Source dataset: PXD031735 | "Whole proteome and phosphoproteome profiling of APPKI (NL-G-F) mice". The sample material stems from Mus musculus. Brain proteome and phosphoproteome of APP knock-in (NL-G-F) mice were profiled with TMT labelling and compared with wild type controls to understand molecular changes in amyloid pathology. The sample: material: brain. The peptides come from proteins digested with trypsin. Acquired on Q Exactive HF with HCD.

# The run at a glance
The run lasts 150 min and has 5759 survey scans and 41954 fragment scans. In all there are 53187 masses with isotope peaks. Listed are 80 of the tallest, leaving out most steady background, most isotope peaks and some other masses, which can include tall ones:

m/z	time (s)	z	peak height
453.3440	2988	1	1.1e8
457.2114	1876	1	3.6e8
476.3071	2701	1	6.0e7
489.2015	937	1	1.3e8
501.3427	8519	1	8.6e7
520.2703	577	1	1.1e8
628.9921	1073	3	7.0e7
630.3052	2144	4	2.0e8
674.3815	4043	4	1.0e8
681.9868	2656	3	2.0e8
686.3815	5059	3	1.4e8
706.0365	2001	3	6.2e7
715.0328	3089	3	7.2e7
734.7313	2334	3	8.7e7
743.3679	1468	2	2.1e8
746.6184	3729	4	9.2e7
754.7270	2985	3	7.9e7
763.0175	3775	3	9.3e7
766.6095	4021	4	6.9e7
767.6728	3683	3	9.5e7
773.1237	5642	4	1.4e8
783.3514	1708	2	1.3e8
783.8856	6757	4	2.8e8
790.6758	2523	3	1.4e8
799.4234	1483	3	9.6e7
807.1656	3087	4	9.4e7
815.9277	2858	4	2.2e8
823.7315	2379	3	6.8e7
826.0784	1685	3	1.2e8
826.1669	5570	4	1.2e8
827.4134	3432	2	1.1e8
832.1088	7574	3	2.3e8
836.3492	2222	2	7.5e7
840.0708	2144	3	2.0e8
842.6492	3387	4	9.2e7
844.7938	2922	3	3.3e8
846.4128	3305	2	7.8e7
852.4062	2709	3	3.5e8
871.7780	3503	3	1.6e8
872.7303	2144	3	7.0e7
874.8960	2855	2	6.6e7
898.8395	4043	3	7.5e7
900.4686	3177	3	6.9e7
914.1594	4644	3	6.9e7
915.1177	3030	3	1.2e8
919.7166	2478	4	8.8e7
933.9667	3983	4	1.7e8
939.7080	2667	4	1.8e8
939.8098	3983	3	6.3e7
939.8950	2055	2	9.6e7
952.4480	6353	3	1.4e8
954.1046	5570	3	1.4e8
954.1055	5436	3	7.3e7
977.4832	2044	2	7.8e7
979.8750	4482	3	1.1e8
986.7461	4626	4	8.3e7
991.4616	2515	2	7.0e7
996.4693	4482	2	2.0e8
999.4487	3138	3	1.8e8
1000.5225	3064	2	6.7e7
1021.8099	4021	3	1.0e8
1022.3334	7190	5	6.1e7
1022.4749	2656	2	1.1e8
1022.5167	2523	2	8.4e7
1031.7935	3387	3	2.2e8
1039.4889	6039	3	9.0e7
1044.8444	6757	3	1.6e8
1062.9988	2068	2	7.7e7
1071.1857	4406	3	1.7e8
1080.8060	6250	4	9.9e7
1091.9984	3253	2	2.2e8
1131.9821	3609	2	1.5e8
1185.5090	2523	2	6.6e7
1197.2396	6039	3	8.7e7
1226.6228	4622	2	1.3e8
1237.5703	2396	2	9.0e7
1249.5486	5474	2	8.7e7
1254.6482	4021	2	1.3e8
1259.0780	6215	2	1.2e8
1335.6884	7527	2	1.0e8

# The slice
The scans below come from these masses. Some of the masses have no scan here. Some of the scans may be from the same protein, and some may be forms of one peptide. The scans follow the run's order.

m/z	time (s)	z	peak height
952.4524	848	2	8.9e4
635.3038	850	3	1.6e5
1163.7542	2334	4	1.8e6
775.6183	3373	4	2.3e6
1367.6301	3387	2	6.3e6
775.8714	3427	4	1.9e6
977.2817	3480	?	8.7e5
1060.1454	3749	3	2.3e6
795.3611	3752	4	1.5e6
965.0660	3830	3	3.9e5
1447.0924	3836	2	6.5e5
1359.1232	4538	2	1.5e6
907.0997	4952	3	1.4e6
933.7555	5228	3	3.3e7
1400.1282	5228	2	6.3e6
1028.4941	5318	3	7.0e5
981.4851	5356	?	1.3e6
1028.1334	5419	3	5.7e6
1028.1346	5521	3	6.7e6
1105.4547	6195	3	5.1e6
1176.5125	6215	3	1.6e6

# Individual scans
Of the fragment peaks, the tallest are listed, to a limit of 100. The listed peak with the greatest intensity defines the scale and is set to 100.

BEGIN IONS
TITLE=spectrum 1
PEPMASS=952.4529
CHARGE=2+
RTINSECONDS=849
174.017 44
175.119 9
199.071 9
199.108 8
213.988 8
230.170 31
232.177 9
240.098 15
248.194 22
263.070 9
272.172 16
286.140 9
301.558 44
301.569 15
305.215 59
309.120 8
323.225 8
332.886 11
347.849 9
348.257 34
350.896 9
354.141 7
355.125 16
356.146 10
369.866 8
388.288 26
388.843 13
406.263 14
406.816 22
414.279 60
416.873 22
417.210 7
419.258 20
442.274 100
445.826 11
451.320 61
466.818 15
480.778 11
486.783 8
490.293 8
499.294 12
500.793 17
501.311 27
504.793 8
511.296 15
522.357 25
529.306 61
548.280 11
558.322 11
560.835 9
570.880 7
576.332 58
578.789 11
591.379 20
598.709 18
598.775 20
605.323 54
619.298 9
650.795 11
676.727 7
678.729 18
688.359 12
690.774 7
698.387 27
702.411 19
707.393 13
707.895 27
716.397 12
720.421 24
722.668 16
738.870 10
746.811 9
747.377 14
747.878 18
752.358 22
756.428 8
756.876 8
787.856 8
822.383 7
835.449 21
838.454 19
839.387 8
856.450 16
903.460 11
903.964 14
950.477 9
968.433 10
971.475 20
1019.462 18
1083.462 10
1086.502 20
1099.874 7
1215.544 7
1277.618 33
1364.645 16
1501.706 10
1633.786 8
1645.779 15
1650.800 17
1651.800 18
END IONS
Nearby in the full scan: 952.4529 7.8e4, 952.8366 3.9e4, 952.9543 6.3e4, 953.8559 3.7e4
Assigned peaks: {"286.140": "internal-SPT", "305.215": "tag ion", "414.279": "a1", "442.274": "b1", "451.320": "y1", "501.311": "a2", "511.296": "b2-H2O", "522.357": "y2", "529.306": "b2", "591.379": "y3-H3PO4", "720.421": "y4-H3PO4", "835.449": "y5-H3PO4", "856.450": "b5", "903.460": "prec-H3PO4++", "903.964": "prec-H3PO4++ M+1", "950.477": "y6-H3PO4", "971.475": "b6", "1086.502": "b7", "1215.544": "b8", "1277.618": "y9-H3PO4", "1364.645": "y10-H3PO4"}
Proposed peptide: [TMTpro]-HSPTEDDES[Phospho]AK[TMTpro]
Probability: 0.99

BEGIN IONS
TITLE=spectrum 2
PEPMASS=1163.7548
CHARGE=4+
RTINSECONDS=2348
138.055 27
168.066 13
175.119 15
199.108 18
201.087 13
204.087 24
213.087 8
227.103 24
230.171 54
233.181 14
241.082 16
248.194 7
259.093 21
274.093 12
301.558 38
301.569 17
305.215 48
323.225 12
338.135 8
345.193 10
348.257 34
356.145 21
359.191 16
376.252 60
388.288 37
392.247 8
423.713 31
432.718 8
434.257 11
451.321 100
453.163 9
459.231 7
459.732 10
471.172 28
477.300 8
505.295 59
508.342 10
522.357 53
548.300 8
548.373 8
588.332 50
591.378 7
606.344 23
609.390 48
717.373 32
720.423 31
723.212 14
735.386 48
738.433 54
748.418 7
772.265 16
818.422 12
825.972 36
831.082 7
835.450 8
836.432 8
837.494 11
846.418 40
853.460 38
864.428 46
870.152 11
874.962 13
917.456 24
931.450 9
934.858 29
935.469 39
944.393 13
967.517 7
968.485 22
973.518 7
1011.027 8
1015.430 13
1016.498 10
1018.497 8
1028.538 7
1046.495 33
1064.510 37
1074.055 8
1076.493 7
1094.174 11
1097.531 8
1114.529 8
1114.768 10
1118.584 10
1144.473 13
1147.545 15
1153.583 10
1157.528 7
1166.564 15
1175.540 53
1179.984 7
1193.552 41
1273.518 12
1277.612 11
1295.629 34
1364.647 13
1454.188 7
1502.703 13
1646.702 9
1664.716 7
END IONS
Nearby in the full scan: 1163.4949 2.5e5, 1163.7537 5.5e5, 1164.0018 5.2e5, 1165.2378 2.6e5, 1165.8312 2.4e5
Assigned peaks: {"199.108": "internal-PT", "201.087": "internal-EA", "227.103": "internal-EP", "241.082": "internal-EE-H2O", "259.093": "internal-EE", "305.215": "tag ion", "338.135": "internal-EEP-H2O", "348.257": "a1", "356.145": "internal-EEP", "376.252": "b1", "451.321": "y1", "471.172": "internal-PEED", "477.300": "a2", "505.295": "b2", "522.357": "y2", "588.332": "b3-H3PO4", "591.378": "y3-H2O", "609.390": "y3", "717.373": "b4-H3PO4", "720.423": "y4-H2O", "738.433": "y4", "835.450": "y5-H2O", "836.432": "y5-NH3", "846.418": "b5-H3PO4", "853.460": "y5", "917.456": "b6-H3PO4", "944.393": "b5", "967.517": "y12-H3PO4++", "968.485": "y6", "1011.027": "y13-H3PO4++", "1015.430": "b6", "1016.498": "y12++", "1046.495": "b7-H3PO4", "1097.531": "y7", "1144.473": "b7", "1175.540": "b8-H3PO4", "1273.518": "b8", "1277.612": "y9-H2O", "1295.629": "y9", "1364.647": "y10-H3PO4"}
Proposed peptide: [TMTpro]-AET[Phospho]EEAEEPEEDGEDNASGSASK[TMTpro]HS[Phospho]PTEDDESAK[TMTpro] selected as M+2
Probability: 0.85
Not ruled out: something else, 0.15

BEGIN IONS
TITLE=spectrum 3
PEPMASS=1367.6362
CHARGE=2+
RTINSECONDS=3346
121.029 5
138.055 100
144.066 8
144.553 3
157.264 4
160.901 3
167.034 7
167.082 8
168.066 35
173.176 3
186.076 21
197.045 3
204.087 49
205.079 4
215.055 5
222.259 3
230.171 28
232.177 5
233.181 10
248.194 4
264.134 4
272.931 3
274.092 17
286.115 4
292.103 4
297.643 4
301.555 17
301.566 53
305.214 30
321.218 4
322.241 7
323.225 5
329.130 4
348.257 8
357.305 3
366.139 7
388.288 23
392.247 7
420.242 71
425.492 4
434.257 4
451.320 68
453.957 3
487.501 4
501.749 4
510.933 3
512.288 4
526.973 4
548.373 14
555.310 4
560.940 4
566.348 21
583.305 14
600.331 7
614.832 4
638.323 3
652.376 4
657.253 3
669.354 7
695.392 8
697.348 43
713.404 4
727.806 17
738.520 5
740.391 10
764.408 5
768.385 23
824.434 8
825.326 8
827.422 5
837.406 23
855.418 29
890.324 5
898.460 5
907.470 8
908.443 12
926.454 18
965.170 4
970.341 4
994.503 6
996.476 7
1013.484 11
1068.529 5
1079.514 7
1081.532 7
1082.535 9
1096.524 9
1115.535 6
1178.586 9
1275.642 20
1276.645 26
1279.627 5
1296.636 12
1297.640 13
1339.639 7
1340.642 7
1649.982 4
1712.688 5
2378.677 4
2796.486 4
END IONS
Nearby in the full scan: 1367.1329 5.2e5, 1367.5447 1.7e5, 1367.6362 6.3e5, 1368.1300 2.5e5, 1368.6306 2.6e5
Assigned peaks: {"305.214": "tag ion", "392.247": "a1", "420.242": "b1", "451.320": "y1", "555.310": "a2", "566.348": "y2", "583.305": "b2", "669.354": "a3", "695.392": "y3", "697.348": "b3", "740.391": "a4", "768.385": "b4", "824.434": "y4", "827.422": "a5", "837.406": "b5-H2O", "855.418": "b5", "898.460": "a6", "907.470": "y5-CH4SO", "908.443": "b6-H2O", "926.454": "b6", "994.503": "y6-CH4SO", "1013.484": "b7", "1081.532": "y7-CH4SO", "1082.535": "y7-CH4SO M+1", "1096.524": "b8-H2O", "1178.586": "y8-CH4SO", "1275.642": "y9-CH4SO", "1276.645": "y9-CH4SO M+1", "1296.636": "b10-H3PO4", "1297.640": "b10-H3PO4 M+1", "1339.639": "y9", "1340.642": "y9 M+1"}
Proposed peptide: [TMTpro]-DYNASASTIS[Phospho]PPSSM[Oxidation]EEDK[TMTpro] selected as M+1
Probability: 0.60
Not ruled out: [TMTpro]-DYNASAST[Phospho]ISPPSSM[Oxidation]EEDK[TMTpro] selected as M+1, 0.35
Same sequence; the site is what is uncertain.

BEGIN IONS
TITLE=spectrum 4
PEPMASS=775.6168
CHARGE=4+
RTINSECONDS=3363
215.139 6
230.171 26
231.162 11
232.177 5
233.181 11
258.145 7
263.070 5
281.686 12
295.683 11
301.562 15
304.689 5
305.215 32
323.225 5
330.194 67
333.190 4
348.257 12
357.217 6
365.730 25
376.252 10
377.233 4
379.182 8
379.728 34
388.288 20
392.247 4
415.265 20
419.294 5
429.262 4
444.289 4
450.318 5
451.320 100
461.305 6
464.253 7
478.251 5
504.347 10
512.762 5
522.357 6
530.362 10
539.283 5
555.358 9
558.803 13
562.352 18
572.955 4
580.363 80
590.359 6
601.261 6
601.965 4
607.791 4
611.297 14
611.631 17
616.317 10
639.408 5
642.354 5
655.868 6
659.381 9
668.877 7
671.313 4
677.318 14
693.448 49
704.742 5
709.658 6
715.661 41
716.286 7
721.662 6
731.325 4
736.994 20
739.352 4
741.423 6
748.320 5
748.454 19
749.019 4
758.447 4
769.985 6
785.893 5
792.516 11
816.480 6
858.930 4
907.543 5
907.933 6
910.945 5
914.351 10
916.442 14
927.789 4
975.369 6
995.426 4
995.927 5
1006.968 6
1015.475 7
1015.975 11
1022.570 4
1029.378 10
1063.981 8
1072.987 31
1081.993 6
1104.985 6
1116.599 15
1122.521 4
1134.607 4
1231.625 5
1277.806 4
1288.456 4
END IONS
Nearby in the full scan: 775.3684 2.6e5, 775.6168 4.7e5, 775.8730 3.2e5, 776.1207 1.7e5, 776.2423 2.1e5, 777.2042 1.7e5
Assigned peaks: {"231.162": "b1++", "263.070": "internal-DM[Oxidation]", "295.683": "b2++", "305.215": "tag ion", "330.194": "b3-H3PO4++", "379.182": "b3++", "379.728": "b4-H3PO4++", "429.262": "b5-H3PO4++", "451.320": "y1", "478.251": "b5++", "512.762": "b6-H2O++", "558.803": "b8-H3PO4++", "562.352": "y2-H2O", "580.363": "y2", "590.359": "b2", "607.791": "b8++", "616.317": "b9-H3PO4++", "659.381": "b3-H3PO4", "693.448": "y3", "739.352": "b3-H2O", "758.447": "b4-H3PO4", "792.516": "y4", "858.930": "b13-H3PO4++", "907.543": "y5", "916.442": "b14-H3PO4++", "1022.570": "y6", "1063.981": "y16-NH3++", "1104.985": "b17-H3PO4++", "1116.599": "b8-H3PO4", "1231.625": "b9-H3PO4"}
Proposed peptide: [TMTpro]-RES[Phospho]VVSGDDRAEEDM[Oxidation]DDVLEK[TMTpro] selected as M+1
Probability: 0.99

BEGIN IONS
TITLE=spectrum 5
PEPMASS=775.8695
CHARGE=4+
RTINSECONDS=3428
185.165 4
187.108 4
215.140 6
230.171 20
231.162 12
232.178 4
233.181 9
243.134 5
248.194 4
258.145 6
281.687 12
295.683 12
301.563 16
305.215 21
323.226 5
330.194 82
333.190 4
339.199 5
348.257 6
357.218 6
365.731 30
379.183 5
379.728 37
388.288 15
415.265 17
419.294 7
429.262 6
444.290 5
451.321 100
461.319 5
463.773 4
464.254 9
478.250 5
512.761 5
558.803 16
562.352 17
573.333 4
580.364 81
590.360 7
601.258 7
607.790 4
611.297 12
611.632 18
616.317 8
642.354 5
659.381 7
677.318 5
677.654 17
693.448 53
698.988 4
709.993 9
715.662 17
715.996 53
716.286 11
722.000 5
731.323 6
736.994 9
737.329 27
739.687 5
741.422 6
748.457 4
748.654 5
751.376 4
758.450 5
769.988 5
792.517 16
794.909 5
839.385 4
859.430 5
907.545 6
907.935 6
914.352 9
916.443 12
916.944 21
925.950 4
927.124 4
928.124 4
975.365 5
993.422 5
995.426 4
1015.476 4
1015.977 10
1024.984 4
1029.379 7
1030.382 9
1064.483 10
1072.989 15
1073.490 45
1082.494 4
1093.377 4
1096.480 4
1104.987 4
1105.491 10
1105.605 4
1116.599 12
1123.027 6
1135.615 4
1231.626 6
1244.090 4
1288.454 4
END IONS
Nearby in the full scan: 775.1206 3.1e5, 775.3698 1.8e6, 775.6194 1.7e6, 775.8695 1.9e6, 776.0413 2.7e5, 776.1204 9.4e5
Assigned peaks: {"187.108": "internal-VS", "215.140": "internal-LE-CO", "231.162": "b1++", "243.134": "internal-LE", "295.683": "b2++", "305.215": "tag ion", "330.194": "b3-H3PO4++", "379.183": "b3++", "379.728": "b4-H3PO4++", "429.262": "b5-H3PO4++", "451.321": "y1", "461.319": "b1", "478.250": "b5++", "512.761": "b6-H2O++", "558.803": "b8-H3PO4++", "562.352": "y2-H2O", "573.333": "b2-NH3", "580.364": "y2", "590.360": "b2", "607.790": "b8++", "616.317": "b9-H3PO4++", "659.381": "b3-H3PO4", "693.448": "y3", "758.450": "b4-H3PO4", "792.517": "y4", "907.545": "y5", "916.443": "b14-H3PO4++", "916.944": "b14-H3PO4++ M+1", "1104.987": "b17-H3PO4++", "1105.491": "b17-H3PO4++ M+1", "1105.605": "y7-CH4SO", "1116.599": "b8-H3PO4", "1231.626": "b9-H3PO4"}
Proposed peptide: [TMTpro]-RES[Phospho]VVSGDDRAEEDM[Oxidation]DDVLEK[TMTpro] selected as M+2
Probability: 0.99

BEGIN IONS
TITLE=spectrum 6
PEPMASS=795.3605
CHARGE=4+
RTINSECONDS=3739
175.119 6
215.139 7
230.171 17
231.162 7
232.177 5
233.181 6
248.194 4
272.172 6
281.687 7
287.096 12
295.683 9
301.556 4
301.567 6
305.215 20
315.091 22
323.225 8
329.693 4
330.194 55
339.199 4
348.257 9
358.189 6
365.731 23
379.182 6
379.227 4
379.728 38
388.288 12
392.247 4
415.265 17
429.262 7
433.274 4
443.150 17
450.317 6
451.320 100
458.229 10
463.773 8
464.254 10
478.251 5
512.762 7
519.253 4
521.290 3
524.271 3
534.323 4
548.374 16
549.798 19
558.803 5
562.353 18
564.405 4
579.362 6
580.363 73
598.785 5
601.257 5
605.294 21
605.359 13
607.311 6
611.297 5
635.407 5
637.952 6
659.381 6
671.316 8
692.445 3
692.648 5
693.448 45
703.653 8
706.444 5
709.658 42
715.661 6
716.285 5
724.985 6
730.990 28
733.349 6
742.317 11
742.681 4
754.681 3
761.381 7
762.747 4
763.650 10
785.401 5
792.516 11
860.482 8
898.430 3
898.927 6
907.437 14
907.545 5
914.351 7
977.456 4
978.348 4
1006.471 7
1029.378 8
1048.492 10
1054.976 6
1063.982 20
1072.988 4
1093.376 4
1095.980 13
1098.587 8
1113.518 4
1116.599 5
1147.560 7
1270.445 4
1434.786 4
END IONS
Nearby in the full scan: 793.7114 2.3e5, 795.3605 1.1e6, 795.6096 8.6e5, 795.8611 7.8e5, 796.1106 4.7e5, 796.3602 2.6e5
Assigned peaks: {"231.162": "b1++", "295.683": "b2++", "305.215": "tag ion", "330.194": "b3-H3PO4++", "379.182": "b3++", "379.728": "b4-H3PO4++", "429.262": "b5-H3PO4++", "451.320": "y1", "478.251": "b5++", "512.762": "b6-H3PO4++", "562.353": "y2-H2O", "580.363": "y2", "598.785": "b8-H3PO4++", "659.381": "b3-H3PO4", "693.448": "y3", "792.516": "y4", "907.545": "y5"}
Proposed peptide: [TMTpro]-RES[Phospho]VVS[Phospho]GDDRAEEDM[Oxidation]DDVLEK[TMTpro]
Probability: 0.99

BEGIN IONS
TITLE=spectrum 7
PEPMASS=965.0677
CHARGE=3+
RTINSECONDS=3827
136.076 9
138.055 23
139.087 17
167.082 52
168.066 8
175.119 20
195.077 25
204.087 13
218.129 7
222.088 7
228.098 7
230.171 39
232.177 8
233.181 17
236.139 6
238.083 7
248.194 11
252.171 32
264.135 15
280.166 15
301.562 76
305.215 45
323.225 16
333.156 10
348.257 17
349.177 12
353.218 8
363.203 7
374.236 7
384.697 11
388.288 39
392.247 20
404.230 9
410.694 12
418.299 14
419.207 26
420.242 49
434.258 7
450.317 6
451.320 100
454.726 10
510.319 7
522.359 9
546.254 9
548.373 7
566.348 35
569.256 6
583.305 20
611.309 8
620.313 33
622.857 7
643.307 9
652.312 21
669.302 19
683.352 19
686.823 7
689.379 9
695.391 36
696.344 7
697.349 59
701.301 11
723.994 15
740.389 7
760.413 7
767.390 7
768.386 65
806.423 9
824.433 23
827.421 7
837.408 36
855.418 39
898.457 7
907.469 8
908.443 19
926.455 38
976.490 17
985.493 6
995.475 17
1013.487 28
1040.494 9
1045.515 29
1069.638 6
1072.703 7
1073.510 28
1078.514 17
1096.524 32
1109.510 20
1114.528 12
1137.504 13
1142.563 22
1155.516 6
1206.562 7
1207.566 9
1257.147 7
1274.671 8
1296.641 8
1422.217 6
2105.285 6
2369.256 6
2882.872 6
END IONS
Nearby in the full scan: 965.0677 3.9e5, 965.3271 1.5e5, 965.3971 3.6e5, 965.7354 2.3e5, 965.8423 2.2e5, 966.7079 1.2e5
Assigned peaks: {"136.076": "immonium Y", "305.215": "tag ion", "392.247": "a1", "420.242": "b1", "451.320": "y1", "566.348": "y2", "583.305": "b2", "695.391": "y3", "697.349": "b3", "701.301": "y9-H3PO4++", "740.389": "a4", "768.386": "b4", "806.423": "y4-H2O", "824.433": "y4", "827.421": "a5", "837.408": "b5-H2O", "855.418": "b5", "898.457": "a6", "907.469": "y5-CH4SO", "908.443": "b6-H2O", "926.455": "b6", "985.493": "a7", "995.475": "b7-H2O", "1013.487": "b7", "1040.494": "y6-H3PO4", "1096.524": "b8-H2O", "1114.528": "b8", "1296.641": "b10-H3PO4"}
Proposed peptide: [TMTpro]-DYNASASTIS[Phospho]PPS[Phospho]S[Phospho]M[Oxidation]EEDK[TMTpro]
Probability: 0.98

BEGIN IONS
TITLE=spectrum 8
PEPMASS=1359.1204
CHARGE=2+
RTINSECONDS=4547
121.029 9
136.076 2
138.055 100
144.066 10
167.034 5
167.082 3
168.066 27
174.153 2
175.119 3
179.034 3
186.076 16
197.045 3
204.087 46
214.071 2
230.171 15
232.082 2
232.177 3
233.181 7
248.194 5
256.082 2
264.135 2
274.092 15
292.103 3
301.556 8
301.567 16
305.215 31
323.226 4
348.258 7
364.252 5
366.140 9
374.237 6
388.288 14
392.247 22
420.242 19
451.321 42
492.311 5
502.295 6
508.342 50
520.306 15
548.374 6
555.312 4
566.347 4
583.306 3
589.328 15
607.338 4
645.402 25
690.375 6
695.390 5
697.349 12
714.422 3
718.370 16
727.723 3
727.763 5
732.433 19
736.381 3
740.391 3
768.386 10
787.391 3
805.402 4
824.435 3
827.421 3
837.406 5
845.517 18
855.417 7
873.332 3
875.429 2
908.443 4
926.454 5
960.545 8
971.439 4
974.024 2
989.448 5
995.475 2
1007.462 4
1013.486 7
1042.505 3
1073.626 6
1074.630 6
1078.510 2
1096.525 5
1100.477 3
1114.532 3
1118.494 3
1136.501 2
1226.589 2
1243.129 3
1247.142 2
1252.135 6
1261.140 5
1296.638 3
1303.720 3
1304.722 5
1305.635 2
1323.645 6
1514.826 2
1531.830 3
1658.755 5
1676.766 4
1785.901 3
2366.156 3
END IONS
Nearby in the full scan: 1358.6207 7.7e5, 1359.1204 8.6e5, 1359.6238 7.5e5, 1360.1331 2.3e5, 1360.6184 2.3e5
Compared with scan 7, the neutral mass is about 175.96 Da lighter. The peaks in common include that scan's b5, b6, b7, b8, y1, y2, y3 and y4.
Assigned peaks: {"136.076": "immonium Y", "305.215": "tag ion", "392.247": "a1", "420.242": "b1", "451.321": "y1", "555.312": "a2", "566.347": "y2", "583.306": "b2", "695.390": "y3", "697.349": "b3", "740.391": "a4", "768.386": "b4", "824.435": "y4", "827.421": "a5", "837.406": "b5-H2O", "855.417": "b5", "908.443": "b6-H2O", "926.454": "b6", "995.475": "b7-H2O", "1013.486": "b7", "1042.505": "y6", "1096.525": "b8-H2O", "1114.532": "b8", "1226.589": "y8", "1296.638": "b10-H3PO4", "1305.635": "y9-H2O", "1323.645": "y9"}
Proposed peptide: [TMTpro]-DYNASASTIS[Phospho]PPSSMEEDK[TMTpro]
Probability: 0.90

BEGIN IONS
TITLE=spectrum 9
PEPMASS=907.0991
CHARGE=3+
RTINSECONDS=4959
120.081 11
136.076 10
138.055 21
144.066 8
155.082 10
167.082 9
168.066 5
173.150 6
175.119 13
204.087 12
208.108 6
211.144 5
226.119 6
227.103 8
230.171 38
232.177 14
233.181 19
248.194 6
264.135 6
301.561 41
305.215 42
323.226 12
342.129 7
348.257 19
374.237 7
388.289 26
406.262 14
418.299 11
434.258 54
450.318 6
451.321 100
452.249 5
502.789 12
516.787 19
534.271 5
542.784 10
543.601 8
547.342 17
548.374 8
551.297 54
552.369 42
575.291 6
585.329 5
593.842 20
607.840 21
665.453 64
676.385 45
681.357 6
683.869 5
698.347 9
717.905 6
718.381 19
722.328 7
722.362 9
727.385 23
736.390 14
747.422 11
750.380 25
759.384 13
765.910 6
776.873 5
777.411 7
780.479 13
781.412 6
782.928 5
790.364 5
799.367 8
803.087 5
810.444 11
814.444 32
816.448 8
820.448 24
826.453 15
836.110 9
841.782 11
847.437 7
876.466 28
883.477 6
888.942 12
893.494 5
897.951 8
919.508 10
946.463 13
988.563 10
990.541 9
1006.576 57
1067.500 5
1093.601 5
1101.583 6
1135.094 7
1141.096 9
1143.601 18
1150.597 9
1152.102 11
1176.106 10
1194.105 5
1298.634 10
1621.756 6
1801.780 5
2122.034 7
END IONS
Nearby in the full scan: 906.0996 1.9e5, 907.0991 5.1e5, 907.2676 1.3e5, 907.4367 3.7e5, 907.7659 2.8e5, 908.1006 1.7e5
Assigned peaks: {"305.215": "tag ion", "342.129": "internal-PED", "406.262": "a1", "434.258": "b1", "451.321": "y1", "516.787": "b6++", "547.342": "b2", "551.297": "b7-H3PO4++", "552.369": "y2", "607.840": "b8-H3PO4++", "665.453": "y3", "676.385": "b3", "681.357": "b9-H3PO4++", "747.422": "b4", "780.479": "y4", "876.466": "b5", "988.563": "y6-H2O", "1006.576": "y6", "1101.583": "b7-H3PO4"}
Proposed peptide: [TMTpro]-ELEAERS[Phospho]LM[Oxidation]SS[Phospho]PEDLTK[TMTpro]
Probability: 0.60
Not ruled out: [TMTpro]-ELEAERS[Phospho]LM[Oxidation]S[Phospho]SPEDLTK[TMTpro], 0.40
Same sequence; the site is what is uncertain.

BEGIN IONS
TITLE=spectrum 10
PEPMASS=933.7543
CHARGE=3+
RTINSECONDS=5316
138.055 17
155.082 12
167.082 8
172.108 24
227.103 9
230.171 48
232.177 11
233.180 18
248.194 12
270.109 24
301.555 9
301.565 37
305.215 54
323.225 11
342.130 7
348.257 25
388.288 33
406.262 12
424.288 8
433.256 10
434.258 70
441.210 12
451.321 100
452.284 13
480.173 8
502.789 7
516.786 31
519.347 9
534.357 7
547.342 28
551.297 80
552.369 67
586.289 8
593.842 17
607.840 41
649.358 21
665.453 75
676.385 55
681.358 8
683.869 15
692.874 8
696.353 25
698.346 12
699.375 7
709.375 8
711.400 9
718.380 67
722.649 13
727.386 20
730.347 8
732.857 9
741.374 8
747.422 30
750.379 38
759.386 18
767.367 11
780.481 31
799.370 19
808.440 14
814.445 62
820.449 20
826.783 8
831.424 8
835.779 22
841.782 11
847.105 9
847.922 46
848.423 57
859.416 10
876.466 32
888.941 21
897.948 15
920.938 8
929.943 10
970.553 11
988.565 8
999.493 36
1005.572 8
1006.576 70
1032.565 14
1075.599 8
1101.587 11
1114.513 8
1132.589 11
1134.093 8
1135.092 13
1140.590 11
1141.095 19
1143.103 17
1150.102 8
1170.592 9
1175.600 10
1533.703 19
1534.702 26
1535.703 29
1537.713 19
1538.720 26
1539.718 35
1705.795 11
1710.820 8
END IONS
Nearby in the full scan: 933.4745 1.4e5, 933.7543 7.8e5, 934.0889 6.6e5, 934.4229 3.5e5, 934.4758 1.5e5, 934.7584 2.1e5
Assigned peaks: {"305.215": "tag ion", "342.130": "internal-PED", "406.262": "a1", "434.258": "b1", "451.321": "y1", "516.786": "b6++", "519.347": "a2", "534.357": "y2-H2O", "547.342": "b2", "551.297": "b7-H3PO4++", "552.369": "y2", "607.840": "b8-H3PO4++", "665.453": "y3", "676.385": "b3", "681.358": "b9-H3PO4++", "730.347": "b9++", "747.422": "b4", "780.481": "y4", "876.466": "b5", "988.565": "y6-H2O", "1006.576": "y6", "1032.565": "b6", "1075.599": "y7-H3PO4", "1101.587": "b7-H3PO4"}
Proposed peptide: [TMTpro]-ELEAERS[Phospho]LM[Oxidation]S[Phospho]S[Phospho]PEDLTK[TMTpro]
Probability: 0.99

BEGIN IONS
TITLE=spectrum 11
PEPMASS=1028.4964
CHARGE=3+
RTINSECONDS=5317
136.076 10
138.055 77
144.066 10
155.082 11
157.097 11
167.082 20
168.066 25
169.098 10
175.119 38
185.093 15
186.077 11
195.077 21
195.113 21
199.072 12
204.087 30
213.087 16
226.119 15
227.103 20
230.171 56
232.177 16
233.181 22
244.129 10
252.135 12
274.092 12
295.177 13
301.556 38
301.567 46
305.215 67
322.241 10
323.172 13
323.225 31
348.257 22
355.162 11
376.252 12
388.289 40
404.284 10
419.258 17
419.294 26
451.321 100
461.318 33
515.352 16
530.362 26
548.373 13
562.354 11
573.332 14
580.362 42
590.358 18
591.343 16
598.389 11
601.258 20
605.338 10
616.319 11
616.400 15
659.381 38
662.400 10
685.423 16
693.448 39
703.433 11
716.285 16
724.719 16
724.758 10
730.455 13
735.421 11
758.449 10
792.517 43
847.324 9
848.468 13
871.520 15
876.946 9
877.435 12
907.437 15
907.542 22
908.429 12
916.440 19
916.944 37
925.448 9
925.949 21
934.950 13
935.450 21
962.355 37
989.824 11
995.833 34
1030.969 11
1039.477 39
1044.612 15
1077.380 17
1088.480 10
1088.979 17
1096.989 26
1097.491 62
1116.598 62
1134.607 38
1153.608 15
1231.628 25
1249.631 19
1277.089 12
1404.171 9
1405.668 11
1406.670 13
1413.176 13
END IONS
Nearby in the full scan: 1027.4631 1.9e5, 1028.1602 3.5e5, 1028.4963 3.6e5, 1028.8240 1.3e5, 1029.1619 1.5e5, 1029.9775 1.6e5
Assigned peaks: {"226.119": "internal-VSG-H2O", "244.129": "internal-VSG", "305.215": "tag ion", "451.321": "y1", "461.318": "b1", "562.354": "y2-H2O", "573.332": "b2-NH3", "580.362": "y2", "590.358": "b2", "616.319": "b9-H3PO4++", "659.381": "b3-H3PO4", "693.448": "y3", "758.449": "b4-H3PO4", "792.517": "y4", "877.435": "y12++", "907.542": "y5", "916.440": "b14-H3PO4++", "916.944": "b14-H3PO4++ M+1", "925.949": "y13-H2O++", "934.950": "y13++", "935.450": "y13++ M+1", "1039.477": "b16-H3PO4++", "1096.989": "b17-H3PO4++", "1097.491": "b17-H3PO4++ M+1", "1116.598": "b8-H3PO4", "1153.608": "y7", "1231.628": "b9-H3PO4"}
Proposed peptide: [TMTpro]-RES[Phospho]VVSGDDRAEEDMDDVLEK[TMTpro] selected as M+1
Probability: 0.70
Not ruled out: [TMTpro]-RESVVS[Phospho]GDDRAEEDMDDVLEK[TMTpro] selected as M+1, 0.30
Same sequence; the site is what is uncertain.

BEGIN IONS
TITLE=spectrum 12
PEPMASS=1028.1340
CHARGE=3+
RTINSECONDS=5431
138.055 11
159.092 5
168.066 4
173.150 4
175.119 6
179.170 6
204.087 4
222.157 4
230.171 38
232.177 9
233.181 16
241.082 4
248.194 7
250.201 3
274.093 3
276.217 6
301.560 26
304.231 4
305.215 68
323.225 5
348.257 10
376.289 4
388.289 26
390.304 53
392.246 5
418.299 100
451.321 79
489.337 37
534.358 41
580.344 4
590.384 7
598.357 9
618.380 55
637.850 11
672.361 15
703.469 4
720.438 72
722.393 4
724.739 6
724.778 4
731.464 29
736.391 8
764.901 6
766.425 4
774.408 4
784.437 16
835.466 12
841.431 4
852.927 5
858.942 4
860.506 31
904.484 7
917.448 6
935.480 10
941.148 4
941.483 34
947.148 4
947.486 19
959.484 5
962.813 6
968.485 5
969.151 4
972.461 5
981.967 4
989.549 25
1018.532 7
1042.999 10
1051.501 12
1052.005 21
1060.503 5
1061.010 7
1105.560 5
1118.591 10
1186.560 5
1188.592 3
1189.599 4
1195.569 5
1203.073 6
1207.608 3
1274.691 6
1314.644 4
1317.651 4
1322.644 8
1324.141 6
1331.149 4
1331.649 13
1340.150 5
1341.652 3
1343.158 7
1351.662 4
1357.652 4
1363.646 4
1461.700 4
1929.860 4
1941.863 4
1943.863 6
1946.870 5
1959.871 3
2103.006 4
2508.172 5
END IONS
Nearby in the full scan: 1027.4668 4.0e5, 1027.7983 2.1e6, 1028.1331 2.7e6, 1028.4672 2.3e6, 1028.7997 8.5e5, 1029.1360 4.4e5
Assigned peaks: {"159.092": "immonium W", "305.215": "tag ion", "390.304": "a1", "418.299": "b1", "451.321": "y1", "489.337": "b2", "534.358": "y2-CH4SO", "580.344": "y2-H2O", "590.384": "a3", "598.357": "y2", "618.380": "b3", "637.850": "b8++", "672.361": "b9-H3PO4++", "703.469": "a4", "720.438": "y3-CH4SO", "731.464": "b4", "736.391": "b10-H3PO4++", "764.901": "b11-H3PO4++", "766.425": "y3-H2O", "784.437": "y3", "835.466": "y4-CH4SO", "858.942": "b13-H3PO4++", "860.506": "b5", "959.484": "b15-H3PO4++", "968.485": "y5-H3PO4", "989.549": "b6", "1118.591": "b7", "1274.691": "b8", "1357.652": "y9-H3PO4"}
Proposed peptide: [TMTpro]-IAELEEERS[Phospho]QGSTSNS[Phospho]DWM[Oxidation]K[TMTpro] selected as M+1
Probability: 0.95

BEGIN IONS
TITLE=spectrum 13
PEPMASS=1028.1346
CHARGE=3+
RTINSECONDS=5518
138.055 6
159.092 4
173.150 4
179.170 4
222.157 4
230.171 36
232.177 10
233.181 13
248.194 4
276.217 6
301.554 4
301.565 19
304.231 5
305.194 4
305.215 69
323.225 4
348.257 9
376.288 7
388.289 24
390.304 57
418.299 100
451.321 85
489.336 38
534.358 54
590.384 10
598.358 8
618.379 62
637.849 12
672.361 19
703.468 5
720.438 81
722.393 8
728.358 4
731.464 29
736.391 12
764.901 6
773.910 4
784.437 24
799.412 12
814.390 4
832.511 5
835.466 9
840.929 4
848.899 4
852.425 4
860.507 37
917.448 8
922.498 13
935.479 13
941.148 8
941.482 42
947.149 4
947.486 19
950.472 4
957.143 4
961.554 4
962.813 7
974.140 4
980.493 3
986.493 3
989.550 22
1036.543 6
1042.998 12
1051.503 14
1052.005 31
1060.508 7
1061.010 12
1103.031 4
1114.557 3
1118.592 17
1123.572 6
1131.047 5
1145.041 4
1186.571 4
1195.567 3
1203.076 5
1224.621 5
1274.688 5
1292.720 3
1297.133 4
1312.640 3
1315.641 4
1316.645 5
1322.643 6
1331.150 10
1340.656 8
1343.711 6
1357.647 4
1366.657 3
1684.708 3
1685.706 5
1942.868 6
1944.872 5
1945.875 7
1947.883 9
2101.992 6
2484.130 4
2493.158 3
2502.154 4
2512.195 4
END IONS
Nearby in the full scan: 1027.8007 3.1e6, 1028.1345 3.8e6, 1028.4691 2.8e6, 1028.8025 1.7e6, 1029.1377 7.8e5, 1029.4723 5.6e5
Assigned peaks: {"159.092": "immonium W", "305.215": "tag ion", "390.304": "a1", "418.299": "b1", "451.321": "y1", "489.336": "b2", "534.358": "y2-CH4SO", "590.384": "a3", "598.358": "y2", "618.379": "b3", "637.849": "b8++", "672.361": "b9-H3PO4++", "703.468": "a4", "720.438": "y3-CH4SO", "731.464": "b4", "736.391": "b10-H3PO4++", "764.901": "b11-H3PO4++", "784.437": "y3", "832.511": "a5", "835.466": "y4-CH4SO", "848.899": "b12-NH3++", "860.507": "b5", "922.498": "y5-CH4SO", "961.554": "a6", "986.493": "y5", "989.550": "b6", "1036.543": "y6-CH4SO", "1118.592": "b7", "1274.688": "b8", "1343.711": "b9-H3PO4", "1357.647": "y9-H3PO4"}
Proposed peptide: [TMTpro]-IAELEEERS[Phospho]QGSTS[Phospho]NSDWM[Oxidation]K[TMTpro] selected as M+1
Probability: 0.50
Not ruled out: [TMTpro]-IAELEEERS[Phospho]QGST[Phospho]SNSDWM[Oxidation]K[TMTpro] selected as M+1, 0.25; [TMTpro]-IAELEEERS[Phospho]QGS[Phospho]TSNSDWM[Oxidation]K[TMTpro] selected as M+1, 0.15; [TMTpro]-IAELEEERS[Phospho]QGSTSNS[Phospho]DWM[Oxidation]K[TMTpro] selected as M+1, 0.05
Same sequence; the site is what is uncertain.

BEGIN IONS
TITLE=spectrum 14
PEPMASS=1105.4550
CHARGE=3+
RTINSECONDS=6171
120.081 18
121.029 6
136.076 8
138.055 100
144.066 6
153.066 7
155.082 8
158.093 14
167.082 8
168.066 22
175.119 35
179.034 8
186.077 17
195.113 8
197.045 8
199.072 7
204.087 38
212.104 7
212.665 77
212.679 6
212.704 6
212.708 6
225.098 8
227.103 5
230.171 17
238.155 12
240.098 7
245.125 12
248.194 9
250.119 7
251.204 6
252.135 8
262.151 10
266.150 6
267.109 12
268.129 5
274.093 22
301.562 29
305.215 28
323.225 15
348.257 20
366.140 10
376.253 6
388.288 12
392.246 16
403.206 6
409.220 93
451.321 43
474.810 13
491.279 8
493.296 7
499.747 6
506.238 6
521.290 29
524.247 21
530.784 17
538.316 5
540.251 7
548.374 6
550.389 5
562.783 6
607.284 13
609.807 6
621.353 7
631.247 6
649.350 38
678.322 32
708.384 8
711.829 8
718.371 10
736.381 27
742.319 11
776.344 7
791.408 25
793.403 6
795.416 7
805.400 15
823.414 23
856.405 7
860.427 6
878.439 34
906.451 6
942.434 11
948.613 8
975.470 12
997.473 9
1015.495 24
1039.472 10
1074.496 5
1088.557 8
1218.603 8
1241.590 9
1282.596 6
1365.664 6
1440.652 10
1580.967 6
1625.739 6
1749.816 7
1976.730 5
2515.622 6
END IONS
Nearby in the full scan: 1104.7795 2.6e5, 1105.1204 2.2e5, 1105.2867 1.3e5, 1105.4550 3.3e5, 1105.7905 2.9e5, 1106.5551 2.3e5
Assigned peaks: {"120.081": "immonium F", "158.093": "y1-NH3", "175.119": "y1", "245.125": "y2-NH3", "262.151": "y2", "305.215": "tag ion", "392.246": "b1", "409.220": "y3", "493.296": "a2", "506.238": "y4-H2O", "521.290": "b2", "524.247": "y4", "621.353": "a3", "649.350": "b3", "708.384": "a4", "718.371": "b4-H2O", "736.381": "b4", "795.416": "a5", "805.400": "b5-H2O", "823.414": "b5"}
Proposed peptide: [TMTpro]-SEQSSMS[Phospho]IEFGQES[Phospho]PEHSFAMDFSR
Probability: 0.60
Not ruled out: [TMTpro]-SEQSSMS[Phospho]IEFGQESPEHS[Phospho]FAMDFSR, 0.10; [TMTpro]-SEQSSMSIEFGQES[Phospho]PEHS[Phospho]FAMDFSR, 0.05; [TMTpro]-SEQSS[Phospho]MSIEFGQES[Phospho]PEHSFAMDFSR, 0.05; something else, 0.20
Same sequence; the site is what is uncertain.

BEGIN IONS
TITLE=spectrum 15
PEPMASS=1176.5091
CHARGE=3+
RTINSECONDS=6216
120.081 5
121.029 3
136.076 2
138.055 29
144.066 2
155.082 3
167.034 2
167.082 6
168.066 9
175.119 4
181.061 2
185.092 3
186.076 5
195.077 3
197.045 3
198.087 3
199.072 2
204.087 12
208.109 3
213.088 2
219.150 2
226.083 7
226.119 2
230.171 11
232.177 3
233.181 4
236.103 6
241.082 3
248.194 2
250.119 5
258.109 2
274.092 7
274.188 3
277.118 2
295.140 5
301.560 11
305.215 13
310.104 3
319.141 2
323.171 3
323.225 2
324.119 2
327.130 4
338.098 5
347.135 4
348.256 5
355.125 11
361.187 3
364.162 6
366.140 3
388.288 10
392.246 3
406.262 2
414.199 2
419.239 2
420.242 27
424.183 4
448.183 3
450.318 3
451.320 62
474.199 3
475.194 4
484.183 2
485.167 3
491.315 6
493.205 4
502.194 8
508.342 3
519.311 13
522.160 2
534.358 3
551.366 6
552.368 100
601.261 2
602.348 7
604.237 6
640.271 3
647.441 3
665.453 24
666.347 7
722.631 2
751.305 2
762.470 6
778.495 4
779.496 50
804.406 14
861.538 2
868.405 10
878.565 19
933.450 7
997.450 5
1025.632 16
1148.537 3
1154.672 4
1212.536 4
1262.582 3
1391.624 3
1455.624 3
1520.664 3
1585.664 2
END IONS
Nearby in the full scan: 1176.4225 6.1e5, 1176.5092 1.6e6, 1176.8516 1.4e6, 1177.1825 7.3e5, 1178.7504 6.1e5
Assigned peaks: {"120.081": "immonium F", "258.109": "internal-QE", "277.118": "internal-EF", "305.215": "tag ion", "361.187": "internal-FVN", "392.246": "a1", "420.242": "b1", "451.320": "y1", "491.315": "a2", "519.311": "b2", "522.160": "internal-PS[Phospho]QE", "534.358": "y2-H2O", "552.368": "y2", "602.348": "b3-CH4SO", "647.441": "y3-H2O", "665.453": "y3", "666.347": "b3", "762.470": "y4-NH3", "779.496": "y4", "804.406": "b5-CH4SO", "861.538": "y5-NH3", "868.405": "b5", "878.565": "y5", "933.450": "b6-CH4SO", "997.450": "b6", "1025.632": "y6", "1148.537": "b8-CH4SO", "1154.672": "y7", "1212.536": "b8", "1262.582": "b9-CH4SO", "1391.624": "b10-CH4SO", "1455.624": "b10", "1520.664": "b11-CH4SO"}
Proposed peptide: [TMTpro]-DVM[Oxidation]SDETNNEETES[Phospho]PS[Phospho]QEFVNITK[TMTpro]
Probability: 0.45
Not ruled out: [TMTpro]-DVM[Oxidation]SDETNNEET[Phospho]ES[Phospho]PSQEFVNITK[TMTpro], 0.40; [TMTpro]-DVM[Oxidation]SDETNNEET[Phospho]ESPS[Phospho]QEFVNITK[TMTpro], 0.05
Same sequence; the site is what is uncertain.

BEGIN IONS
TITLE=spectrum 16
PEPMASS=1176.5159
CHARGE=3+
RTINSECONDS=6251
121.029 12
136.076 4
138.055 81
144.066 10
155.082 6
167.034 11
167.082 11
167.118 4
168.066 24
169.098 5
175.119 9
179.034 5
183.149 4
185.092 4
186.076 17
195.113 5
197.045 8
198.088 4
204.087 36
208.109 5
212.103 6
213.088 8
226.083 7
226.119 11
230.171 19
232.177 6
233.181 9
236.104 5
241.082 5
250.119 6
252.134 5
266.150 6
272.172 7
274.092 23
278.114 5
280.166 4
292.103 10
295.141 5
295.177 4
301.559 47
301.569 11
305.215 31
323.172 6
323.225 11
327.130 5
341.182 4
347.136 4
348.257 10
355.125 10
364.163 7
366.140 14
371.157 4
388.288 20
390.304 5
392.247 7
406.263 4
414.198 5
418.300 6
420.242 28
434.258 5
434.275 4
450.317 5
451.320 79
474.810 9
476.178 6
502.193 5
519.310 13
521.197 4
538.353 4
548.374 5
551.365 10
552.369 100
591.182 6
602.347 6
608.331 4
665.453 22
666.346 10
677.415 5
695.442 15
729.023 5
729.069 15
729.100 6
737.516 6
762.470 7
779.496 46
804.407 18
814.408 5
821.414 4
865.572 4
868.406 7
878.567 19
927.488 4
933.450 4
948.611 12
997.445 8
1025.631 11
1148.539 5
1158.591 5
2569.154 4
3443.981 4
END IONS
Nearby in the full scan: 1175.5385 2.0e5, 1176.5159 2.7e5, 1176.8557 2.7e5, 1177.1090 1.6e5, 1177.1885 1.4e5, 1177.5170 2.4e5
Assigned peaks: {"305.215": "tag ion", "392.247": "a1", "420.242": "b1", "451.320": "y1", "519.310": "b2", "552.369": "y2", "602.347": "b3-CH4SO", "665.453": "y3", "666.346": "b3", "762.470": "y4-NH3", "779.496": "y4", "804.407": "b5-CH4SO", "868.406": "b5", "878.567": "y5", "933.450": "b6-CH4SO", "997.445": "b6", "1025.631": "y6"}
Proposed peptide: [TMTpro]-DVM[Oxidation]SDET[Phospho]NNEETES[Phospho]PSQEFVNITK[TMTpro]
Probability: 0.45
Not ruled out: [TMTpro]-DVM[Oxidation]SDETNNEETES[Phospho]PS[Phospho]QEFVNITK[TMTpro], 0.15; [TMTpro]-DVM[Oxidation]SDETNNEET[Phospho]ES[Phospho]PSQEFVNITK[TMTpro], 0.15; [TMTpro]-DVM[Oxidation]SDET[Phospho]NNEETESPS[Phospho]QEFVNITK[TMTpro], 0.05; something else, 0.20
Same sequence; the site is what is uncertain.

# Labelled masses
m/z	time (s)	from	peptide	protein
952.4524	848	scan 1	[TMTpro]-HSPTEDDES[Phospho]AK[TMTpro]	Map1b
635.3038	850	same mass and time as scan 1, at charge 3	[TMTpro]-HSPTEDDES[Phospho]AK[TMTpro]	Map1b
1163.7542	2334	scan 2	[TMTpro]-AET[Phospho]EEAEEPEEDGEDNASGSASK[TMTpro]HS[Phospho]PTEDDESAK[TMTpro] selected as M+2	Map1b
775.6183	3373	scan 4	[TMTpro]-RES[Phospho]VVSGDDRAEEDM[Oxidation]DDVLEK[TMTpro] selected as M+1	Map1b
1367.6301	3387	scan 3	[TMTpro]-DYNASASTIS[Phospho]PPSSM[Oxidation]EEDK[TMTpro] selected as M+1 (site uncertain)	Map1b
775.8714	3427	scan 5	[TMTpro]-RES[Phospho]VVSGDDRAEEDM[Oxidation]DDVLEK[TMTpro] selected as M+2	Map1b
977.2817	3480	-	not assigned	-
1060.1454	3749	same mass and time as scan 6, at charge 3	[TMTpro]-RES[Phospho]VVS[Phospho]GDDRAEEDM[Oxidation]DDVLEK[TMTpro]	Map1b
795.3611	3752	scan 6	[TMTpro]-RES[Phospho]VVS[Phospho]GDDRAEEDM[Oxidation]DDVLEK[TMTpro]	Map1b
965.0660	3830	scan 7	[TMTpro]-DYNASASTIS[Phospho]PPS[Phospho]S[Phospho]M[Oxidation]EEDK[TMTpro]	Map1b
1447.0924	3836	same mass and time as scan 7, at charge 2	[TMTpro]-DYNASASTIS[Phospho]PPS[Phospho]S[Phospho]M[Oxidation]EEDK[TMTpro]	Map1b
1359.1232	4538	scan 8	[TMTpro]-DYNASASTIS[Phospho]PPSSMEEDK[TMTpro]	Map1b
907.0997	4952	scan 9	[TMTpro]-ELEAERS[Phospho]LM[Oxidation]SS[Phospho]PEDLTK[TMTpro] (site uncertain)	Map1b
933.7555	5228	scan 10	[TMTpro]-ELEAERS[Phospho]LM[Oxidation]S[Phospho]S[Phospho]PEDLTK[TMTpro]	Map1b
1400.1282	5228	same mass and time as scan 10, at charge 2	[TMTpro]-ELEAERS[Phospho]LM[Oxidation]S[Phospho]S[Phospho]PEDLTK[TMTpro]	Map1b
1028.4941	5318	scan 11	[TMTpro]-RES[Phospho]VVSGDDRAEEDMDDVLEK[TMTpro] selected as M+1 (site uncertain)	Map1b
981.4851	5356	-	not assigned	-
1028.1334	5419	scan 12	[TMTpro]-IAELEEERS[Phospho]QGSTSNS[Phospho]DWM[Oxidation]K[TMTpro] selected as M+1	Map1b
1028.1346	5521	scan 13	[TMTpro]-IAELEEERS[Phospho]QGSTS[Phospho]NSDWM[Oxidation]K[TMTpro] selected as M+1 (site uncertain)	Map1b
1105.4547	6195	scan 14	[TMTpro]-SEQSSMS[Phospho]IEFGQES[Phospho]PEHSFAMDFSR (site uncertain)	a variant or close relative of Map1b
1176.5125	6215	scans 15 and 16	[TMTpro]-DVM[Oxidation]SDET[Phospho]NNEETES[Phospho]PSQEFVNITK[TMTpro] (only a guess)	Map1b, if the peptide is right

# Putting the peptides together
- Scans 1, 2, 3, 4, 5, 6, 7, 8, 9, 10, 11, 12, 13, 14 and 15: 8 peptides of Microtubule-associated protein 1B (Map1b, P14873) or of its close relatives. Scan 16 may belong here too.